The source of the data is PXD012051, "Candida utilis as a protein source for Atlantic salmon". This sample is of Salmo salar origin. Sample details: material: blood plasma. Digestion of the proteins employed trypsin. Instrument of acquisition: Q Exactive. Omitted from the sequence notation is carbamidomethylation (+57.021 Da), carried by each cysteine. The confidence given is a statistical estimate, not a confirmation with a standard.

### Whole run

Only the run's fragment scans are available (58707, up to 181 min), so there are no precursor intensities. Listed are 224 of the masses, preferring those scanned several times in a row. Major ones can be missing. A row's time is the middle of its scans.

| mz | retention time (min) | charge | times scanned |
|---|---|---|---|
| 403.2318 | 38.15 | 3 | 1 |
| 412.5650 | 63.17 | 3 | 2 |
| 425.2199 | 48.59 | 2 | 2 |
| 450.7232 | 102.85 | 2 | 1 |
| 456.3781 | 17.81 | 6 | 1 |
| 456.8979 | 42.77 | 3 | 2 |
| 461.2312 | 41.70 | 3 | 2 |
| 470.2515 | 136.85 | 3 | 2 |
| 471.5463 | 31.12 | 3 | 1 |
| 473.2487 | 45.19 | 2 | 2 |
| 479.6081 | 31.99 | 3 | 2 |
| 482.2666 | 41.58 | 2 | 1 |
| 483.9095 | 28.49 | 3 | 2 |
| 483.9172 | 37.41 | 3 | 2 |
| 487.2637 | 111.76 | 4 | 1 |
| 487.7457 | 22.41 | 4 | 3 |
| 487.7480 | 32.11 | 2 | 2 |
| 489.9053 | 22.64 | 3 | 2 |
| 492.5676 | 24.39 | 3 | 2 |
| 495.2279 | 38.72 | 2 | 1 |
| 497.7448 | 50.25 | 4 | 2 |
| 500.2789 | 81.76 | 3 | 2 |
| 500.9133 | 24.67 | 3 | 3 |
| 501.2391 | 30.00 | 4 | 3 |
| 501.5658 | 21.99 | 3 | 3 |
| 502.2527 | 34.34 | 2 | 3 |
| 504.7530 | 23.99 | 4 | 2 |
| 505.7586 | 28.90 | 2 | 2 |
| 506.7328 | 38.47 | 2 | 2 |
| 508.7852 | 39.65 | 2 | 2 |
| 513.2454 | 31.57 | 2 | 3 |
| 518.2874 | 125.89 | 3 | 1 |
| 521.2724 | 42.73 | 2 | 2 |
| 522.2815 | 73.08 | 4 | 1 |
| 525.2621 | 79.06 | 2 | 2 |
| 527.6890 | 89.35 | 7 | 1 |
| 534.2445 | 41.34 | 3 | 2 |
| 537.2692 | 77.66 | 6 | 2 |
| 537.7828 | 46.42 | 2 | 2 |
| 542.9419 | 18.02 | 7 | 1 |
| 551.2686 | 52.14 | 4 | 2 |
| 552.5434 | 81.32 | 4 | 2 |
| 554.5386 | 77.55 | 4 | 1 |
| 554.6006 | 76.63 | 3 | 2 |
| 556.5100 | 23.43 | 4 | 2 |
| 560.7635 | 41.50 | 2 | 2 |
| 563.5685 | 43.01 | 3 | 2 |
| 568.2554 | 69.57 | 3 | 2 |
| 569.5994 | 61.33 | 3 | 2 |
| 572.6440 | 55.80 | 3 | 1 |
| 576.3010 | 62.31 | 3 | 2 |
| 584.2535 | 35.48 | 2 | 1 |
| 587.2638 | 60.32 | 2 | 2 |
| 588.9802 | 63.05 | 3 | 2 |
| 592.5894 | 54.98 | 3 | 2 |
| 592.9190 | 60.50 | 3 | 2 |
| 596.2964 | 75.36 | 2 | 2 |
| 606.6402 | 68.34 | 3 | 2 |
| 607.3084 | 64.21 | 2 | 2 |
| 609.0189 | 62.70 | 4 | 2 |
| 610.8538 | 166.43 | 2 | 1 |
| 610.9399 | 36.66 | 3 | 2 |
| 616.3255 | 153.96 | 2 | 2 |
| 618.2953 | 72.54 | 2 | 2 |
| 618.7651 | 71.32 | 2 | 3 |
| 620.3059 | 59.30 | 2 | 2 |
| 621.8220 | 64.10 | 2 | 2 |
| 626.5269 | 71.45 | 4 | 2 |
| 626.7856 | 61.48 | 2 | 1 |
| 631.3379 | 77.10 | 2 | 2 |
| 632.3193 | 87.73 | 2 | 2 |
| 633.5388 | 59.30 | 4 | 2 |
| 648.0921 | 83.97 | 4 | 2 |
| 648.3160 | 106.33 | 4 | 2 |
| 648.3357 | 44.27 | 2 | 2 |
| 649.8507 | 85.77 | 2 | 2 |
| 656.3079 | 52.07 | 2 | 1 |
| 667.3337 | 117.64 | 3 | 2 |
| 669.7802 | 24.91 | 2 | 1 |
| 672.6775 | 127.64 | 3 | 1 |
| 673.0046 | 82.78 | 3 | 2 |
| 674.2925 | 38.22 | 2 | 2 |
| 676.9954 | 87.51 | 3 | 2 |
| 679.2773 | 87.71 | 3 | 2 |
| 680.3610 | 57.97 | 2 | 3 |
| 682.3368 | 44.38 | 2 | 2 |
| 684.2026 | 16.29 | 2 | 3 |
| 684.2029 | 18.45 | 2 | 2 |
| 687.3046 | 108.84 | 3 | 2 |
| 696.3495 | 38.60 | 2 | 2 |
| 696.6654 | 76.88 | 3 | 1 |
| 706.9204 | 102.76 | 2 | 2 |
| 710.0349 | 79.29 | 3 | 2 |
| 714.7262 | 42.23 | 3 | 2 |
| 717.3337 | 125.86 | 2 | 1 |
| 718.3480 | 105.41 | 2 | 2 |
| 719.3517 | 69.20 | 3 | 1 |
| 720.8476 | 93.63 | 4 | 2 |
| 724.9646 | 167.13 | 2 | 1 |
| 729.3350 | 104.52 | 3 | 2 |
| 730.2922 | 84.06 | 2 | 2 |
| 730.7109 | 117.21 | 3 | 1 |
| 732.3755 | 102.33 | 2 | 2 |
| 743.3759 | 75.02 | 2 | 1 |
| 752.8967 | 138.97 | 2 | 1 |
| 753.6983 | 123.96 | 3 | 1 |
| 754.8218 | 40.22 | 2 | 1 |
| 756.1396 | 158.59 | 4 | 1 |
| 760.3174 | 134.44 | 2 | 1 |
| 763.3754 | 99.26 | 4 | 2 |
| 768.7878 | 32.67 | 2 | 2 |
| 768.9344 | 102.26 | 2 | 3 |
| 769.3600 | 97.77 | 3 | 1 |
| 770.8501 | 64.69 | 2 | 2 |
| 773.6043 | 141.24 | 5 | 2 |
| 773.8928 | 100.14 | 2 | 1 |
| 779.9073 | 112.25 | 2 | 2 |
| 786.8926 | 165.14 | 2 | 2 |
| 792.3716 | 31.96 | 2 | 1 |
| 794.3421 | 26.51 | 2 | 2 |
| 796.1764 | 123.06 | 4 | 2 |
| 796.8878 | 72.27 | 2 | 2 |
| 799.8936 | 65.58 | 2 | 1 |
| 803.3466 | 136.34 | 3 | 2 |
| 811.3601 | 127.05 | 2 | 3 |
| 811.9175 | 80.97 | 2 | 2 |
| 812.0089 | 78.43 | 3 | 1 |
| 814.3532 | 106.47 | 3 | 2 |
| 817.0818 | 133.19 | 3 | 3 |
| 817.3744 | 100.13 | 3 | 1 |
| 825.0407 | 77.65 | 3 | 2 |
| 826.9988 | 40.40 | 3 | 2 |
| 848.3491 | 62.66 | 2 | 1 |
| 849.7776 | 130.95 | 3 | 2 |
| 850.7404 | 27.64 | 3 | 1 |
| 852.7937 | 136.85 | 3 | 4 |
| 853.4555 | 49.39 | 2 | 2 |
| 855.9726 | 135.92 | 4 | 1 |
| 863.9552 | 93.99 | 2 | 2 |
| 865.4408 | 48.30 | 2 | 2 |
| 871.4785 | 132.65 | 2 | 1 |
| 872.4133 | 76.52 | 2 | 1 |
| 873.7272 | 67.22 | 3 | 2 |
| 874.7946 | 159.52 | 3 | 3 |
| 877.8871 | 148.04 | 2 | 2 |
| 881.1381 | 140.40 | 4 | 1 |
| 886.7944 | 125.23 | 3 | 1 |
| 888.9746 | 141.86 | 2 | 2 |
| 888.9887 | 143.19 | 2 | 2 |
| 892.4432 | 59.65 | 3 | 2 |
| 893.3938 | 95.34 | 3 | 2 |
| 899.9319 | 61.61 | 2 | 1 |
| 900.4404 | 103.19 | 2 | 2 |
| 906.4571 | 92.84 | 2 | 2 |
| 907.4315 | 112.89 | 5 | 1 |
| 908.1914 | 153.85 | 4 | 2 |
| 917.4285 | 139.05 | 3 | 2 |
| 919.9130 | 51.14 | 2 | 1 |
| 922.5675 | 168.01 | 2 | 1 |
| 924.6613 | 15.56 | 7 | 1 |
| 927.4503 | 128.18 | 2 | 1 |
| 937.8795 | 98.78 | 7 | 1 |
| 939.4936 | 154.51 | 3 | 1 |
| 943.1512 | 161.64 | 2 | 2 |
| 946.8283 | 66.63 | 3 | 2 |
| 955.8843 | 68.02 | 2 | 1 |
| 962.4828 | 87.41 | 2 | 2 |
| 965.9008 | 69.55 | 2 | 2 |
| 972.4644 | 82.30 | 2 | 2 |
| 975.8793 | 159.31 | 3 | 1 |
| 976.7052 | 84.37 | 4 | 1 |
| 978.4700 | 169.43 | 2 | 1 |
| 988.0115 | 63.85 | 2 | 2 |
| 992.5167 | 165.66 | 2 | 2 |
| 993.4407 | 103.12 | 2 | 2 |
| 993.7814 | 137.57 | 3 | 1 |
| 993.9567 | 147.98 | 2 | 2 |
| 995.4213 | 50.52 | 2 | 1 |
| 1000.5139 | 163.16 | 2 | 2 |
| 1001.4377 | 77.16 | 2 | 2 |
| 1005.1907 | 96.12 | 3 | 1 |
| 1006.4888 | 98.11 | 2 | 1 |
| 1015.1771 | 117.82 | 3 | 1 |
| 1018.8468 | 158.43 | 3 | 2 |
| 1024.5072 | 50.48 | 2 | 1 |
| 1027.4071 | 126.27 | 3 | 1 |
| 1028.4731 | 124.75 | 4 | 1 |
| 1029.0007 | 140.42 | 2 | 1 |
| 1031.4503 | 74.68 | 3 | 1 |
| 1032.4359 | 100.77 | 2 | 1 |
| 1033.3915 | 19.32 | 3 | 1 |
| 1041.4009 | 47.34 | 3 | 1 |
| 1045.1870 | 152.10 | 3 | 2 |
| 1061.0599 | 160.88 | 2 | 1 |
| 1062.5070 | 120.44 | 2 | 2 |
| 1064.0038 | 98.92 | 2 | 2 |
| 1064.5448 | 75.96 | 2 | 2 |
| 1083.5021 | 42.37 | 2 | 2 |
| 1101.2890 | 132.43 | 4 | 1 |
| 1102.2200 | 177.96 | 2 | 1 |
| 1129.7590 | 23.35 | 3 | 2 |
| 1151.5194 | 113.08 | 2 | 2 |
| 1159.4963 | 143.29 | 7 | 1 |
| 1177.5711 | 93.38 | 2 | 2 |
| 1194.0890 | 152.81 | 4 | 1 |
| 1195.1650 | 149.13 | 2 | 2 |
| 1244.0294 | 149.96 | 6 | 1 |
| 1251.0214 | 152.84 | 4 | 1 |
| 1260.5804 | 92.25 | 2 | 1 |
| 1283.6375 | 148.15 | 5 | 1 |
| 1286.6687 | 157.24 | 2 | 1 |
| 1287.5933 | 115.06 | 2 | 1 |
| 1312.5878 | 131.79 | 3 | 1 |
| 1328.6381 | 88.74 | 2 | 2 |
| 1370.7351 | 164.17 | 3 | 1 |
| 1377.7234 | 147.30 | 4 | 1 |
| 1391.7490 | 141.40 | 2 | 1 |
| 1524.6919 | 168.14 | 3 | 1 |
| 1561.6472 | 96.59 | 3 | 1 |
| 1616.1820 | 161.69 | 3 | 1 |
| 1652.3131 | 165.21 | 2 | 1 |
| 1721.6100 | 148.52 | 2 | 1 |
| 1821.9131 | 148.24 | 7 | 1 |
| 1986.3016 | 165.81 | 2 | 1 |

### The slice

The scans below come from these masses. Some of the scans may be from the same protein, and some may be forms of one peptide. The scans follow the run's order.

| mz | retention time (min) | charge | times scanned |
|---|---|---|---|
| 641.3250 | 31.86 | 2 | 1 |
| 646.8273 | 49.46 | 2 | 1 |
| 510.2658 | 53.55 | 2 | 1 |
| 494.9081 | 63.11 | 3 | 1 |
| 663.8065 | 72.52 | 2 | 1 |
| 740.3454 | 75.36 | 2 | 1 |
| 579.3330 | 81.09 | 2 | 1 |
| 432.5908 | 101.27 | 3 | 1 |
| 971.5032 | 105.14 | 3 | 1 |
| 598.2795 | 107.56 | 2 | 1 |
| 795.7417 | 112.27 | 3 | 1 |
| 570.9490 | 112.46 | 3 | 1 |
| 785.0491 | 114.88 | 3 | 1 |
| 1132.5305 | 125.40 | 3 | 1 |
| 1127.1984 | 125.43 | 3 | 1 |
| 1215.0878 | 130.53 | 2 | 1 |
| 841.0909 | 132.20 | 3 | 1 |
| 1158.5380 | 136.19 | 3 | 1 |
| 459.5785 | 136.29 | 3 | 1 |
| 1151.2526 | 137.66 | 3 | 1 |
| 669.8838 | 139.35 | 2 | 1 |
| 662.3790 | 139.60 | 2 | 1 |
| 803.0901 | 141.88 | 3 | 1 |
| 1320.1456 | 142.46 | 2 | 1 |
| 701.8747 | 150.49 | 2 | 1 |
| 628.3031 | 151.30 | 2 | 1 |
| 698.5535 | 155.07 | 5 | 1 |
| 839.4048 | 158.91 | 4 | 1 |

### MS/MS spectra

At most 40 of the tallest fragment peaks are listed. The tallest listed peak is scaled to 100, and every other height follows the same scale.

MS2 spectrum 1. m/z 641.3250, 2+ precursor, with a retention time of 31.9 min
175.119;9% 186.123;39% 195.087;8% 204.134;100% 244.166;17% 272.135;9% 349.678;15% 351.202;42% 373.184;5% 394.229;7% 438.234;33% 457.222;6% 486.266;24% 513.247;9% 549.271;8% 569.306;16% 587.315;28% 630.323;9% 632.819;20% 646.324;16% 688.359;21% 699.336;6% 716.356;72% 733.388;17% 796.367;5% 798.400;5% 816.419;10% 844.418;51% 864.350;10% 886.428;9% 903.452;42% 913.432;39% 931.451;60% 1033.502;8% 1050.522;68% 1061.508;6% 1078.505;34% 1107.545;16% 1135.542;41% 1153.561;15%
Leading candidate: RDTITEQSFGK
P(correct): 0.99
Competing matches: none in contention
Peak identities: y2 (204.13), y3 (351.20), y4 (438.23), b2 (272.14), b3 (373.18), b4 (486.27), b5 (587.32), b6 (716.36), b7 (844.42), b8 (931.45), b9 (1078.51), b10 (1135.54), y2-H2O (186.12), y5-NH3 (549.27), y10-H2O (1107.55), b5-H2O (569.31), b6-NH3 (699.34), b6-H2O^2 (349.68), b8-H2O (913.43), b8-H2O^2 (457.22), a6 (688.36), a7 (816.42), a8 (903.45), a9 (1050.52), prec-NH3^2 (632.82)

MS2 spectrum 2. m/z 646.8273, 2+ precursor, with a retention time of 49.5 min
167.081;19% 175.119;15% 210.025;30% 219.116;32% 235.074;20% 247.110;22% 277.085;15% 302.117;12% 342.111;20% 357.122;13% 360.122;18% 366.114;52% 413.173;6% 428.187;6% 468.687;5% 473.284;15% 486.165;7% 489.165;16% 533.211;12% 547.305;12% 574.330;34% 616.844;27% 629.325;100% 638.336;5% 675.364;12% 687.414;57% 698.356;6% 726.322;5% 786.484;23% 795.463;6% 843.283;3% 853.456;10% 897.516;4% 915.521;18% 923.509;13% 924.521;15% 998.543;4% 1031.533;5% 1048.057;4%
Leading candidate: ETM[+15.9949]EVLTGQIR
P(correct): 0.99
Competing matches: none in contention
Peak identities: y1 (175.12), y4 (473.28), y5 (574.33), y6 (687.41), y7 (786.48), y8 (915.52), y8-H2O (897.52), b3-H2O (360.12), b4-H2O (489.17)

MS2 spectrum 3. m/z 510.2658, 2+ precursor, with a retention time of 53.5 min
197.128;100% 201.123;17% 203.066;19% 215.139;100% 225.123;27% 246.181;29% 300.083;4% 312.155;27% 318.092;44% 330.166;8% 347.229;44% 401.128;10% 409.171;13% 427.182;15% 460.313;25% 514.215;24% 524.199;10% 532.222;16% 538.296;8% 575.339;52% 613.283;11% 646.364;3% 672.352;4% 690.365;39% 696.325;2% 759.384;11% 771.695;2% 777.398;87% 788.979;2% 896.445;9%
Leading candidate: ELSDDLTVK
P(correct): 0.99
Competing matches: none in contention
Peak identities: y2 (246.18), y3 (347.23), y4 (460.31), y5 (575.34), y6 (690.37), y7 (777.40), b3 (330.17), y6-H2O (672.35), y7-H2O (759.38), b2-H2O (225.12), b3-H2O (312.16), b4-H2O (427.18), a2 (215.14), internal LS (201.12), internal SD (203.07), internal SDD-H2O (300.08), internal SDD (318.09)

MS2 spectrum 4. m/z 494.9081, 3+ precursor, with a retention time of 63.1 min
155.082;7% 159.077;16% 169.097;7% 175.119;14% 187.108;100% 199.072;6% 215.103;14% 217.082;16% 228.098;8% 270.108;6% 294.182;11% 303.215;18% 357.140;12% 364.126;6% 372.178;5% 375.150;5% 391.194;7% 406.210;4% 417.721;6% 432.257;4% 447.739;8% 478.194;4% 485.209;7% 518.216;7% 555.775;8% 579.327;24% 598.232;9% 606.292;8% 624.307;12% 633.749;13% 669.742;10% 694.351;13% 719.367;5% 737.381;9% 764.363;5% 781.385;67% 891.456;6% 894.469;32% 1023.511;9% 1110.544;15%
Leading candidate: DVSASEISDFEKR
P(correct): 0.99
Competing matches: none in contention
Peak identities: y1 (175.12), y2 (303.22), y3 (432.26), y4 (579.33), y5 (694.35), y6 (781.39), y6^2 (391.19), y7 (894.47), y7^2 (447.74), y8 (1023.51), y9 (1110.54), y9^2 (555.78), b2 (215.10), y6-NH3 (764.36), a2 (187.11), internal SA (159.08), internal SE-H2O (199.07), internal SE (217.08), internal SASE (375.15)

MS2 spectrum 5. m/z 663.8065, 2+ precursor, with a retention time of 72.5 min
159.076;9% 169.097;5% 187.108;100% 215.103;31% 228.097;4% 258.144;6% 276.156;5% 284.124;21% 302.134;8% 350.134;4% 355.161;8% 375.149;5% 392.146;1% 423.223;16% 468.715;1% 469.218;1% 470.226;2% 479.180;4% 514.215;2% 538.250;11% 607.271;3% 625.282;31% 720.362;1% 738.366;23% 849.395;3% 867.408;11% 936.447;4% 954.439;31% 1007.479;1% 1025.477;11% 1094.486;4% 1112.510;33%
Compared with scan 4, this peptide measures about 156.10 Da lighter. Recurring here: that scan's b2. Shifted by that mass: that scan's y3 to 276.16 (y2 here), y4 to 423.22 (y3 here), y5 to 538.25 (y4 here), y6 to 625.28 (y5 here), y7 to 738.37 (y6 here).
Leading candidate: DVSASEISDFEK
P(correct): 0.99
Competing matches: none in contention
Peak identities: y2 (276.16), y3 (423.22), y4 (538.25), y5 (625.28), y6 (738.37), y7 (867.41), y8 (954.44), y9 (1025.48), y10 (1112.51), b2 (215.10), b3 (302.13), y2-H2O (258.14), y5-H2O (607.27), y6-H2O (720.36), y7-H2O (849.40), y8-H2O^2 (468.72), b3-H2O (284.12), b4-H2O (355.16), a2 (187.11), internal SA (159.08), internal SDF (350.13), internal SASE (375.15), internal DFE (392.15), internal SDFE (479.18), y8-H2O^2 13C (469.22)

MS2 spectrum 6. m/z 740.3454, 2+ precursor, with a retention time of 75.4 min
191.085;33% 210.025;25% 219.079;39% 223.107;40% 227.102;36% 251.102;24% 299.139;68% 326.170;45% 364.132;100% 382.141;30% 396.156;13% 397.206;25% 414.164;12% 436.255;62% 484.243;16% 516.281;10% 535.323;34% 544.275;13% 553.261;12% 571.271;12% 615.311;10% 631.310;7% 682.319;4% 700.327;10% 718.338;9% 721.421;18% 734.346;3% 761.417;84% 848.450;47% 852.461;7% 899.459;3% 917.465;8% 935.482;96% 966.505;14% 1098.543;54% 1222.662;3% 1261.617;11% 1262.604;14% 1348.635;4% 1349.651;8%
Leading candidate: MSYYSSPEVAFAK
P(correct): 0.99
Competing matches: none in contention
Peak identities: y4 (436.26), y5 (535.32), y7 (761.42), y8 (848.45), y9 (935.48), y10 (1098.54), y11 (1261.62), y11^2 (631.31), y12 (1348.64), b2 (219.08), b3 (382.14), y9-H2O (917.47), b3-H2O (364.13), a2 (191.09), internal SY-CO (223.11), internal PE (227.10), internal SY (251.10), internal PEV (326.17), internal SYY-H2O (396.16), internal PEVA (397.21), internal SYY (414.16), internal PEVAF (544.28), internal PEVAFA (615.31)

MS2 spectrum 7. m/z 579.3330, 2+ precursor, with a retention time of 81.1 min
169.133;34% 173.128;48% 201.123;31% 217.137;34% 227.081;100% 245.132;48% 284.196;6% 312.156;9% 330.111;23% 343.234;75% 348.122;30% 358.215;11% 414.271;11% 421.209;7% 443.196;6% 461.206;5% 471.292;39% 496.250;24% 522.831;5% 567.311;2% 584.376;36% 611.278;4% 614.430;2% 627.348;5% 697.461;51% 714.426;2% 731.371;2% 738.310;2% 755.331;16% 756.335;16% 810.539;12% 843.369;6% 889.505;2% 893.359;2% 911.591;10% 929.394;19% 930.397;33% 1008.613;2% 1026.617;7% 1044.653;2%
Leading candidate: MN[+0.9840]TILLGAPVK
P(correct): 0.99
Competing matches: none in contention
Peak identities: y3 (343.23), y4 (414.27), y5 (471.29), y6 (584.38), y7 (697.46), y8 (810.54), y9 (911.59), y10 (1026.62), b3 (348.12), b4 (461.21), y10-H2O (1008.61), b3-H2O (330.11), b4-H2O (443.20), internal LLG (284.20)

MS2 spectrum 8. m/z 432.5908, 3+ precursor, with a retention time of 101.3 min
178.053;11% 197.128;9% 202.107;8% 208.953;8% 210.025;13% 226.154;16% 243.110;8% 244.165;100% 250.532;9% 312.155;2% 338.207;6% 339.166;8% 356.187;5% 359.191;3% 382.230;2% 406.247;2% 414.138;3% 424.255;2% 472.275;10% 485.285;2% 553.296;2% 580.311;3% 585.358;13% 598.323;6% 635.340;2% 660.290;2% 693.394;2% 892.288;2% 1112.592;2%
Leading candidate: ELLQNLILDPK
P(correct): 0.99
Competing matches: none in contention
Peak identities: y2 (244.17), y3 (359.19), y4 (472.28), y5 (585.36), b5 (598.32), y2-H2O (226.15), b3-H2O (338.21), b5-H2O (580.31), b6-H2O (693.39), internal QN (243.11)

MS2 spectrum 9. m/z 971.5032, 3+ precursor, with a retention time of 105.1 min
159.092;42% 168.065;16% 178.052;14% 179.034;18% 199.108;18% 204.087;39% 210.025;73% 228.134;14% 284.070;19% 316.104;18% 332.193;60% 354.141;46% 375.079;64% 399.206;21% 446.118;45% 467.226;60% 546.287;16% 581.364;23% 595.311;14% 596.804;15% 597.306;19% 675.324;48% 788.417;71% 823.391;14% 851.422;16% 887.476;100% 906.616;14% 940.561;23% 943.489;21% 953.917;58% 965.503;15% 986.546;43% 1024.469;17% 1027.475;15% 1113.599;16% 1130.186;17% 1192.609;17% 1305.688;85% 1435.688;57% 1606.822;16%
Leading candidate: LNDGKWHLVEISSQGDFVVLEVDGQK
P(correct): 0.90
Competing matches: none in contention
Peak identities: y3 (332.19), y5 (546.29), y6 (675.32), y7 (788.42), y8 (887.48), y9 (986.55), b2 (228.13), b7 (851.42), b10 (1192.61), b10^2 (596.80), b11 (1305.69), prec-H2O^3 (965.50), Imm-W (159.09), b10^2 13C (597.31)

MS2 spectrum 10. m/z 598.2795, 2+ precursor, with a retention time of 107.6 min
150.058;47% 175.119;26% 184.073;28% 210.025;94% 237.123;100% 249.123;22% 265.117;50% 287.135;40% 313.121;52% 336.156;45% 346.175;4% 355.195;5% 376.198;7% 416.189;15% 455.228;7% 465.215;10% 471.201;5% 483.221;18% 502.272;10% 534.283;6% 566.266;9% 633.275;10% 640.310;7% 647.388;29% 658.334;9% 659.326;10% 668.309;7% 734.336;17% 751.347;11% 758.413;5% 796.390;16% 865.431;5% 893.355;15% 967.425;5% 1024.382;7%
Leading candidate: unknown

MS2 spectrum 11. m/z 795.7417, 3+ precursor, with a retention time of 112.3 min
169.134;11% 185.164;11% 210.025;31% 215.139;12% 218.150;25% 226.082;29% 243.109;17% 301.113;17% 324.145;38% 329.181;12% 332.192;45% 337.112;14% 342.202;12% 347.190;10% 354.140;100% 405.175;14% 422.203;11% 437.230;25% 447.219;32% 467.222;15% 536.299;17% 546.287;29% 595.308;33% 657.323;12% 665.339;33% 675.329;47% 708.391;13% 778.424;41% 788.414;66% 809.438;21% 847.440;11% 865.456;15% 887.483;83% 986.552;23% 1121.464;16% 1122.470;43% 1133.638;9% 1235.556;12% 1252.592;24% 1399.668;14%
Relative to scan 9, the neutral mass is about 527.28 Da lighter. The peaks in common include that scan's y3, y5, y6, y7, y8 and y9. Moved by the same mass: scan 9's b7 to 324.15 (b2 here), b10 to 665.34 (b5 here).
Leading candidate: WHLVEISSQGDFVVLEVDGQK
P(correct): 0.99
Competing matches: none in contention
Peak identities: y3 (332.19), y4 (447.22), y5 (546.29), y6 (675.33), y7 (788.41), y8 (887.48), y9 (986.55), b2 (324.15), b3 (437.23), b4 (536.30), b5 (665.34), b6 (778.42), b7 (865.46), b11 (1252.59), b12 (1399.67), y6-H2O (657.32), b7-H2O (847.44), b11-NH3 (1235.56), internal QGD (301.11), internal LVE (342.20)

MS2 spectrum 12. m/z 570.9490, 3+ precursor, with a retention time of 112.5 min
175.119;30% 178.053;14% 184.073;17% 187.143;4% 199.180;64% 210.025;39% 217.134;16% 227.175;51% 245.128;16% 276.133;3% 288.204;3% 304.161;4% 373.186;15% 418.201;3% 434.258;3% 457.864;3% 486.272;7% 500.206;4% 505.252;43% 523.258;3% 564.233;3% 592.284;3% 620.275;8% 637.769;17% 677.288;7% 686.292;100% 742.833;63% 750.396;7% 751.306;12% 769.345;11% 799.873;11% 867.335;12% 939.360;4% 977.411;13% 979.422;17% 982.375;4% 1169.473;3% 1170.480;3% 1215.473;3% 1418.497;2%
Leading candidate: LLLPFQPEMDGCIR with a sodium ion in place of a proton (+21.982 Da) (unlocalised)
P(correct): 0.90
Competing matches: none in contention
Peak identities: y1 (175.12), y2 (288.20), y4 (505.25), y5 (620.28), y8^2 (500.21), y9^2 (564.23), y10^2 (637.77), y11^2 (686.29), y11^3 (457.86), y12^2 (742.83), b2 (227.18), y8-NH3 (982.38), y11-H2O^2 (677.29), a2 (199.18), internal PF-CO (217.13), internal PF (245.13), internal FQ (276.13), internal PFQ (373.19), internal LPFQ (486.27)

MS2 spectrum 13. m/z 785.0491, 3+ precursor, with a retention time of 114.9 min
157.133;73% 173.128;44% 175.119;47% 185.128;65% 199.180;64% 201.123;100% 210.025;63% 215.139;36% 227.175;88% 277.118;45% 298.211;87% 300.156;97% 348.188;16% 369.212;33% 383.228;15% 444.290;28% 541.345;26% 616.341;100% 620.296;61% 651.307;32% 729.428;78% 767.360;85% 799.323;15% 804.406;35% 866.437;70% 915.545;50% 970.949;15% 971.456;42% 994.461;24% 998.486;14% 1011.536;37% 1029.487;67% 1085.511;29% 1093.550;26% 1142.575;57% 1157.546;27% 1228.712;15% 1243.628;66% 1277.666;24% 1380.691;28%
Leading candidate: IADLSTEENHTLYVFGWMAR
P(correct): 0.99
Competing matches: none in contention
Peak identities: y1 (175.12), y5 (620.30), y6 (767.36), y7 (866.44), y8 (1029.49), y9 (1142.58), y10 (1243.63), y11 (1380.69), y16^2 (970.95), b2 (185.13), b3 (300.16), a2 (157.13)

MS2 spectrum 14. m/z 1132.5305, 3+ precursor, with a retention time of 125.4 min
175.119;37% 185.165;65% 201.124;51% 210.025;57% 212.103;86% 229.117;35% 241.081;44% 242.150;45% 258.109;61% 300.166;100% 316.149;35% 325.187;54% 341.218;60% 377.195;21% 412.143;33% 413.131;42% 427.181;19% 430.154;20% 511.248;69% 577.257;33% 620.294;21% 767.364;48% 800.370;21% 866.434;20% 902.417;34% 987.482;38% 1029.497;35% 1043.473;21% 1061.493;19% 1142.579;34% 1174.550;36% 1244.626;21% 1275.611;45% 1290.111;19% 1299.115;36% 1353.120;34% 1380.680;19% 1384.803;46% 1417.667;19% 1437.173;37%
Leading candidate: no peptide assigned

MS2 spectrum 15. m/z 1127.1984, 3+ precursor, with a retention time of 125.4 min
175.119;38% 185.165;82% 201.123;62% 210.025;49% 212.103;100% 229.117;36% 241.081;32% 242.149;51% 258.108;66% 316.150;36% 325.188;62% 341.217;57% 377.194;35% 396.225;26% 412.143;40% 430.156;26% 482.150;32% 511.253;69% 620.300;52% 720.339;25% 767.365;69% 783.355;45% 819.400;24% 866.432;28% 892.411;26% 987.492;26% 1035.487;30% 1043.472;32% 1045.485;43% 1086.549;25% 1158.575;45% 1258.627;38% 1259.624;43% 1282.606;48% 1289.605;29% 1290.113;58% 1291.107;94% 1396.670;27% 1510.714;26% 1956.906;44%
Leading candidate: VLQEGDSAPNIADLSTEENHTLYVFGWM[+15.9949]AR
P(correct): 0.80
Competing matches: VLQEGDSAPNIADLSTEENHTLYVFGW[+15.9949]MAR [0.05]
These differ only in where the modification sits.
Peak identities, taking the likeliest candidate: y1 (175.12), y6 (783.36), y8 (1045.49), y9 (1158.58), y10 (1259.62), y11 (1396.67), y16 (1956.91), y17^2 (1035.49), b3 (341.22), b15 (1510.71), b24-H2O^2 (1290.11), a2 (185.17), internal DLS (316.15), internal PNI (325.19), internal APNI (396.23), internal QEGD (430.16), internal PNIAD (511.25)

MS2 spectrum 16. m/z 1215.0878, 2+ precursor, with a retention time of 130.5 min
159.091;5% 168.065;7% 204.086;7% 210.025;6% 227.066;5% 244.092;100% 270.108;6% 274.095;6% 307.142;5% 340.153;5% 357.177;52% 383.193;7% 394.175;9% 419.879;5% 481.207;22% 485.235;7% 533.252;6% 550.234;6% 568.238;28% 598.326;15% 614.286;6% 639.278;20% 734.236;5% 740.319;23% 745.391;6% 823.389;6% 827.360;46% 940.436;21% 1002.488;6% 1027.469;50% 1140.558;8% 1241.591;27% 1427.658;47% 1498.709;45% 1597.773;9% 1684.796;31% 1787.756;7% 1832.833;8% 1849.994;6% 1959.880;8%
Leading candidate: DQILGAFWAGETLSLSTASSSCK
P(correct): 0.99
Competing matches: none in contention
Peak identities: y2 (307.14), y3 (394.18), y4 (481.21), y5 (568.24), y6 (639.28), y7 (740.32), y8 (827.36), y9 (940.44), y10 (1027.47), y11 (1140.56), y12 (1241.59), y14 (1427.66), y15 (1498.71), y16 (1684.80), y19 (1959.88), b2 (244.09), b3 (357.18), b6 (598.33), b7 (745.39), b9 (1002.49), y5-H2O (550.23), b2-NH3 (227.07), b3-NH3 (340.15), Imm-W (159.09)

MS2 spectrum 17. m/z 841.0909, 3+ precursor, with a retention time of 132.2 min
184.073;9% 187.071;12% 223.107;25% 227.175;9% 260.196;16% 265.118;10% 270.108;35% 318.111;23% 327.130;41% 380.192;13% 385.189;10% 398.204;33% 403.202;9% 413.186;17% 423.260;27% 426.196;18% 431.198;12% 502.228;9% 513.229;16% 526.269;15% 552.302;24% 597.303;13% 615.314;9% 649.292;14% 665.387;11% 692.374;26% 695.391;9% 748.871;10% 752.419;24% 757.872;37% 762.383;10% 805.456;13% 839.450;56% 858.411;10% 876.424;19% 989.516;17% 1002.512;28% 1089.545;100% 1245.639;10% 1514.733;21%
Leading candidate: EGMILAFGGLP[+15.9949]GDGVSYSSIEYLK isolated at M+2
P(correct): 0.99
Competing matches: none in contention
Peak identities: y2 (260.20), y3 (423.26), y4 (552.30), y5 (665.39), y6 (752.42), y7 (839.45), y8 (1002.51), y9 (1089.55), y11 (1245.64), b2 (187.07), b3 (318.11), b4 (431.20), b6 (615.31), b7 (762.38), b9 (876.42), b10 (989.52), b4-H2O (413.19), b5-H2O (526.27), b6-H2O (597.30), b9-H2O (858.41), a4 (403.20), internal IL (227.18)

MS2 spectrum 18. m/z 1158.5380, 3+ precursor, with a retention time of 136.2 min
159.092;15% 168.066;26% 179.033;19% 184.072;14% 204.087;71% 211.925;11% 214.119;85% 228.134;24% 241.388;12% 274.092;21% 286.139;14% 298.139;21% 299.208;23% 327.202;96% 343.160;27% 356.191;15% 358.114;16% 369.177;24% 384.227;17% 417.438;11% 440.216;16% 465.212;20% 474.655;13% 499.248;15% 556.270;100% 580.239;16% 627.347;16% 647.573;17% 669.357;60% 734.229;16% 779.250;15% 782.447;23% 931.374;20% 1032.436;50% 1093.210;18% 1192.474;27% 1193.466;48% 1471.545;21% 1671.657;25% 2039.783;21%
Leading candidate: [+43.0058]-GLIGDGLIQVQVQAPAEAAEDYCTSYTDCSAK
P(correct): 0.40
Competing matches: none in contention
Peak identities: y4 (465.21), y5 (580.24), y8 (931.37), y9 (1032.44), y10 (1192.47), b2 (214.12), b3 (327.20), b4 (384.23), b5 (499.25), b6 (556.27), b7 (669.36), b8 (782.45), a3 (299.21), internal QV (228.13), internal IGD (286.14), internal PAE (298.14), internal IGDG (343.16), internal QVQ (356.19), internal APAE (369.18), internal PAEAA (440.22)

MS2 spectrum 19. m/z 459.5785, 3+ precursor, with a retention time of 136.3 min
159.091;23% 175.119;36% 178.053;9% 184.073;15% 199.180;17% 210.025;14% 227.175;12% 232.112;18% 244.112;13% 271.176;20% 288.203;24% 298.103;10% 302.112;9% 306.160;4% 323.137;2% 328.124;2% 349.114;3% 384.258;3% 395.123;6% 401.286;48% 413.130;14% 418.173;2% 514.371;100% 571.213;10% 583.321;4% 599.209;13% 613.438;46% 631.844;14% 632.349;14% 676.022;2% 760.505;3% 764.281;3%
Leading candidate: EGEDWFVLILR
P(correct): 0.99
Competing matches: none in contention
Peak identities: y1 (175.12), y2 (288.20), y3 (401.29), y4 (514.37), y5 (613.44), y6 (760.51), b6 (764.28), y2-NH3 (271.18), y3-NH3 (384.26), b3-H2O (298.10), b4-H2O (413.13), b5-H2O (599.21), internal LI-CO (199.18), internal LI (227.18), internal DW (302.11), Imm-W (159.09)

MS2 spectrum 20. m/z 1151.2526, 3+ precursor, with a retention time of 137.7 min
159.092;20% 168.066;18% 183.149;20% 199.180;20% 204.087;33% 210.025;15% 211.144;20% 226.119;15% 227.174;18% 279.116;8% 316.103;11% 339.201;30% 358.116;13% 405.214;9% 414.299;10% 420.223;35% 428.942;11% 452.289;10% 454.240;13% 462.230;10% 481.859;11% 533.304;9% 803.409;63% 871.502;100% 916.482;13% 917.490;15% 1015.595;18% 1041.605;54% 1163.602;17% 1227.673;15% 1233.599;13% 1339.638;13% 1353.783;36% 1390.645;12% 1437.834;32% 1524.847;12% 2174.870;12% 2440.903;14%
Leading candidate: ILVGSTDKFMASMGTNDSASPLWGLPLQLSWK isolated at M+1
P(correct): 0.85
Competing matches: ILVGSTDKFMASMGTN[+0.9840]DSASPLWGLPLQLSWK [0.05]
A deamidated peptide is hard to tell from a heavier isotope of the unmodified one.
Peak identities, taking the likeliest candidate: y3 (420.22), y4 (533.30), y7 (871.50), y9 (1041.61), y10 (1227.67), y12 (1437.83), y13 (1524.85), b2 (227.17), b11 (1163.60), b5-H2O (452.29), b12-NH3 (1233.60), a2 (199.18), internal PL-CO (183.15), internal PL (211.14), internal FM (279.12), internal PLQ (339.20), internal PLWG (454.24), Imm-W (159.09)

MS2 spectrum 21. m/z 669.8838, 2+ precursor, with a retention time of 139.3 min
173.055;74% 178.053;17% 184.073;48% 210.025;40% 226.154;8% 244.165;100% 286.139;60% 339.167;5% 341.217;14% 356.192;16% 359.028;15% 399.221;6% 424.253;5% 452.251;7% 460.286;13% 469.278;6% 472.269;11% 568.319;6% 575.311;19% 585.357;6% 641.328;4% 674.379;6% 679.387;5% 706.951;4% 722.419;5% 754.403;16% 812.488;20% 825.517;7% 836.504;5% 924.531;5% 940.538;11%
Compared with scan 8, this peptide measures about 43.00 Da heavier. The peaks in common include that scan's y2, y4 and y5. Shifted by that mass: that scan's b5 to 641.33.
Leading candidate: [+43.0058]-ELLQNLILDPK
P(correct): 0.90
Competing matches: none in contention
Peak identities: y2 (244.17), y4 (472.27), y5 (585.36), y7 (812.49), y8 (940.54), b1 (173.06), b2 (286.14), b3 (399.22), b5 (641.33), b6 (754.40), y2-H2O (226.15), y6-NH3^2 (341.22), internal LQN (356.19), internal LLQN (469.28)

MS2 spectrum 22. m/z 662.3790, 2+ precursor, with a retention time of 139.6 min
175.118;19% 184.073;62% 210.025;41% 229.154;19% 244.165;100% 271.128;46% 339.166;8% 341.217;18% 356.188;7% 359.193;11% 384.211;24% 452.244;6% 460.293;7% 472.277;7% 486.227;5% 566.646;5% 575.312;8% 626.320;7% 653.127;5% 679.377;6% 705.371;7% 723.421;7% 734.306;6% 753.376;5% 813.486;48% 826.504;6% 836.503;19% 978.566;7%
Against scan 8, the neutral mass is about 27.99 Da heavier. Recurring here: that scan's y2, y3 and y4. Moved by the same mass: that scan's b5 to 626.32.
Leading candidate: [+27.9949]-ELLQNLILDPK
P(correct): 0.90
Competing matches: none in contention
Peak identities: y2 (244.17), y3 (359.19), y4 (472.28), b2 (271.13), b3 (384.21), b5 (626.32), y6-NH3^2 (341.22)

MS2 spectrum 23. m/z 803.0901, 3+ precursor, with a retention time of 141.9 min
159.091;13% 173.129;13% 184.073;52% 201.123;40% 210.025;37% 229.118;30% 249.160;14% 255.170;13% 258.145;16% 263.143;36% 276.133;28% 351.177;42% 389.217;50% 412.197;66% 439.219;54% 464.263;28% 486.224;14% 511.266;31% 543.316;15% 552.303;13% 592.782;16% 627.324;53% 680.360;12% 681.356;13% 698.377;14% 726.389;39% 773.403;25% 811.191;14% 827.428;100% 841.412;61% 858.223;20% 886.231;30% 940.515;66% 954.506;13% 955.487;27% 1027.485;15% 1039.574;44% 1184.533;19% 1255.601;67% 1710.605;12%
Leading candidate: VNHLYVDIDDALVIFQLYEK
P(correct): 0.99
Competing matches: none in contention
Peak identities: y3 (439.22), y4 (552.30), y5 (680.36), y6 (827.43), y7 (940.52), y8 (1039.57), b3 (351.18), b4 (464.26), b5 (627.32), b6 (726.39), b7 (841.41), b8 (954.51), b10^2 (592.78), b11 (1255.60), y2-H2O (258.15), internal DI-CO (201.12), internal DI (229.12), internal FQ (276.13), internal IFQ (389.22)

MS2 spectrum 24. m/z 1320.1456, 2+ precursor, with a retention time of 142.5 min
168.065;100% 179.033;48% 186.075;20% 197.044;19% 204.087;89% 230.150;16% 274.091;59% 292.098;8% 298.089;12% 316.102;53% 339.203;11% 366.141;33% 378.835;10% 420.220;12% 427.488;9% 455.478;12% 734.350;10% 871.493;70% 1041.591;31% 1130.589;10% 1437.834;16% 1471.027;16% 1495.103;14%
Leading candidate: FMASMGTNDSASPLWGLPLQLSWK isolated at M+2
P(correct): 0.55
Competing matches: none in contention
Peak identities: y3 (420.22), y7 (871.49), y9 (1041.59), y12 (1437.83)

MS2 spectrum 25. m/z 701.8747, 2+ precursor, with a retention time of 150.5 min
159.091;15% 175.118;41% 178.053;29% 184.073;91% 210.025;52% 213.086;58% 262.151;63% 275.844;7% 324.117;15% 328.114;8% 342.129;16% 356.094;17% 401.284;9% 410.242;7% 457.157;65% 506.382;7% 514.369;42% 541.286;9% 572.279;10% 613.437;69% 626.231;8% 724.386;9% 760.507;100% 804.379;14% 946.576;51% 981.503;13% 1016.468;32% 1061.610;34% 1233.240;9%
Against scan 19, this peptide measures about 26.02 Da heavier. The peaks in common include that scan's y1, y3, y4, y5 and y6.
Leading candidate: [+26.0157]-EGEDWFVLILR
P(correct): 0.90
Competing matches: none in contention
Peak identities: y1 (175.12), y3 (401.28), y4 (514.37), y5 (613.44), y6 (760.51), y7 (946.58), y8 (1061.61), b2 (213.09), b3 (342.13), b4 (457.16), b3-H2O (324.12), Imm-W (159.09)

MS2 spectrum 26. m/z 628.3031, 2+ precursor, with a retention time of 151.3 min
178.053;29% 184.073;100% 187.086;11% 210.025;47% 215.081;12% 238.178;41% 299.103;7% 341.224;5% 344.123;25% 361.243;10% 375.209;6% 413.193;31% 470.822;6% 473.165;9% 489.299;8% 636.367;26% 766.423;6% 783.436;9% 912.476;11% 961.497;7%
Leading candidate: [+27.9949]-WEEFFQTLK
P(correct): 0.90
Competing matches: none in contention
Peak identities: y3 (361.24), y4 (489.30), y5 (636.37), y6 (783.44), y7 (912.48), b1 (215.08), b2 (344.12), b3 (473.17), a1 (187.09)

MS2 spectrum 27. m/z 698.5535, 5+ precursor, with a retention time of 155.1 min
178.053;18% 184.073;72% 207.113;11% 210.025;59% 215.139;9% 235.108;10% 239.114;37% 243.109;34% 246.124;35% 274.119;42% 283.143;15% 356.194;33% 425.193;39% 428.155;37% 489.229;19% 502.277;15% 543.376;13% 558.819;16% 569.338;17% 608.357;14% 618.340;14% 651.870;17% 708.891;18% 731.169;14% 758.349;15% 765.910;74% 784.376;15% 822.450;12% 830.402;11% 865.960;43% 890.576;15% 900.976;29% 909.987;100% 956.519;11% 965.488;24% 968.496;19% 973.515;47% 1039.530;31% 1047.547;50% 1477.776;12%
Leading candidate: SWLNAADYVAAAYFQSSLNNSVLFMRPLPSR
P(correct): 0.90
Competing matches: none in contention
Peak identities: y5 (569.34), y8^2 (502.28), y9^2 (558.82), y10^2 (608.36), y11^2 (651.87), y12^2 (708.89), y13^2 (765.91), y14^2 (822.45), y15^2 (865.96), y17^2 (973.52), b2 (274.12), b7 (758.35), y16-NH3^2 (900.98), a2 (246.12)

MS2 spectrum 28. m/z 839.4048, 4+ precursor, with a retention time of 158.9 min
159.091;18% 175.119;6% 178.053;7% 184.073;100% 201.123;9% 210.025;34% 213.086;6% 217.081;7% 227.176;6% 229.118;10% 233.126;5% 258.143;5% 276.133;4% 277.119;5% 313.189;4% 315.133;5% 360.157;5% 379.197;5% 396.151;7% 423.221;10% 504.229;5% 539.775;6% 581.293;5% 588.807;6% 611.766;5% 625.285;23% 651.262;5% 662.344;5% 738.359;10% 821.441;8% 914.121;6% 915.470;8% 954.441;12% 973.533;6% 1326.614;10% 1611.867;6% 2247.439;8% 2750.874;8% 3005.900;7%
Leading candidate: YPDLMAKWEEFFQTLKDVSASEISDFEK isolated at M+1
P(correct): 0.60
Competing matches: none in contention
Peak identities: y3 (423.22), y5 (625.29), y6 (738.36), y8 (954.44), y12 (1326.61), y2-H2O (258.14), y9-H2O^2 (504.23), a2 (233.13), internal DLM (360.16), Imm-W (159.09)

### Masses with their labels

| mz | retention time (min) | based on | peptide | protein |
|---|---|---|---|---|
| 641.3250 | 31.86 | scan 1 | RDTITEQSFGK | shbg |
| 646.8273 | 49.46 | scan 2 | ETM[+15.9949]EVLTGQIR | shbg |
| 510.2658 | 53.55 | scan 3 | ELSDDLTVK | apoc1 |
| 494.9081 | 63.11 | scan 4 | DVSASEISDFEKR | Protein LEG1 homolog (A0A1S3S853) |
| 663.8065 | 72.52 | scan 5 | DVSASEISDFEK | Protein LEG1 homolog (A0A1S3S853) |
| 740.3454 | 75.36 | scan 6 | MSYYSSPEVAFAK | Protein LEG1 homolog (A0A1S3S853) |
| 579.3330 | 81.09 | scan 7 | MN[+0.9840]TILLGAPVK | Protein LEG1 homolog (A0A1S3S853) |
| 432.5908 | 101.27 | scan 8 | ELLQNLILDPK | Protein LEG1 homolog (A0A1S3S853) |
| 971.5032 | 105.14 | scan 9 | LNDGKWHLVEISSQGDFVVLEVDGQK | shbg |
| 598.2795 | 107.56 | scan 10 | unknown | - |
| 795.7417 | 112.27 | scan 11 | WHLVEISSQGDFVVLEVDGQK | shbg |
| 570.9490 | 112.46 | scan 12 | LLLPFQPEMDGCIR with a sodium ion in place of a proton (+21.982 Da) (unlocalised) | shbg |
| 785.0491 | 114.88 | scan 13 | IADLSTEENHTLYVFGWMAR | Protein LEG1 homolog (A0A1S3S853) |
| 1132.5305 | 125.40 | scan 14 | unknown | - |
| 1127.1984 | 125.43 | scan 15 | VLQEGDSAPNIADLSTEENHTLYVFGWM[+15.9949]AR (site uncertain) | Protein LEG1 homolog (A0A1S3S853) |
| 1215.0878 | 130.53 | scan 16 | DQILGAFWAGETLSLSTASSSCK | Protein LEG1 homolog (A0A1S3S853) |
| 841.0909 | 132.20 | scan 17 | EGMILAFGGLP[+15.9949]GDGVSYSSIEYLK isolated at M+2 | shbg |
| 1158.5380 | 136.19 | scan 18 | [+43.0058]-GLIGDGLIQVQVQAPAEAAEDYCTSYTDCSAK (only a guess) | Protein LEG1 homolog (A0A1S3S853), if the peptide is right |
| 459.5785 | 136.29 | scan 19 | EGEDWFVLILR | shbg |
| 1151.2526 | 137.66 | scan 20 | ILVGSTDKFMASMGTNDSASPLWGLPLQLSWK isolated at M+1 | Protein LEG1 homolog (A0A1S3S853) |
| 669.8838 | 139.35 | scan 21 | [+43.0058]-ELLQNLILDPK | Protein LEG1 homolog (A0A1S3S853) |
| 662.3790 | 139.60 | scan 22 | [+27.9949]-ELLQNLILDPK | Protein LEG1 homolog (A0A1S3S853) |
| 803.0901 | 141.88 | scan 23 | VNHLYVDIDDALVIFQLYEK | Plastin-2 (A0A1S3NZ03) |
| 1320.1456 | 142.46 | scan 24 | FMASMGTNDSASPLWGLPLQLSWK isolated at M+2 (uncertain) | Protein LEG1 homolog (A0A1S3S853), if the peptide is right |
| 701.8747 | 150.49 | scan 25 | [+26.0157]-EGEDWFVLILR | shbg |
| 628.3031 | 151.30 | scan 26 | [+27.9949]-WEEFFQTLK | Protein LEG1 homolog (A0A1S3S853) |
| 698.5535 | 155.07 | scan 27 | SWLNAADYVAAAYFQSSLNNSVLFMRPLPSR | Protein LEG1 homolog (A0A1S3S853) |
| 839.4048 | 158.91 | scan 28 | YPDLMAKWEEFFQTLKDVSASEISDFEK isolated at M+1 (uncertain) | Protein LEG1 homolog (A0A1S3S853), if the peptide is right |

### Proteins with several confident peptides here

- Scans 1, 2, 9, 11, 12, 17, 19 and 25: 7 peptides of Sex hormone-binding globulin (shbg, A0A1S3N6W1). These scans cover residues 90-100, 123-148, 158-168, 181-194, 295-305 and 340-363 of its 397 residues.
- Scans 4, 5, 6, 7, 8, 13, 15, 16, 20, 21, 22, 26 and 27: 11 peptides of Protein LEG1 homolog (LOC106607754, A0A1S3S853). These scans cover residues 64-95, 183-227, 230-314 and 331-341 of its 363 residues. Scans 18, 24 and 28 may belong here too.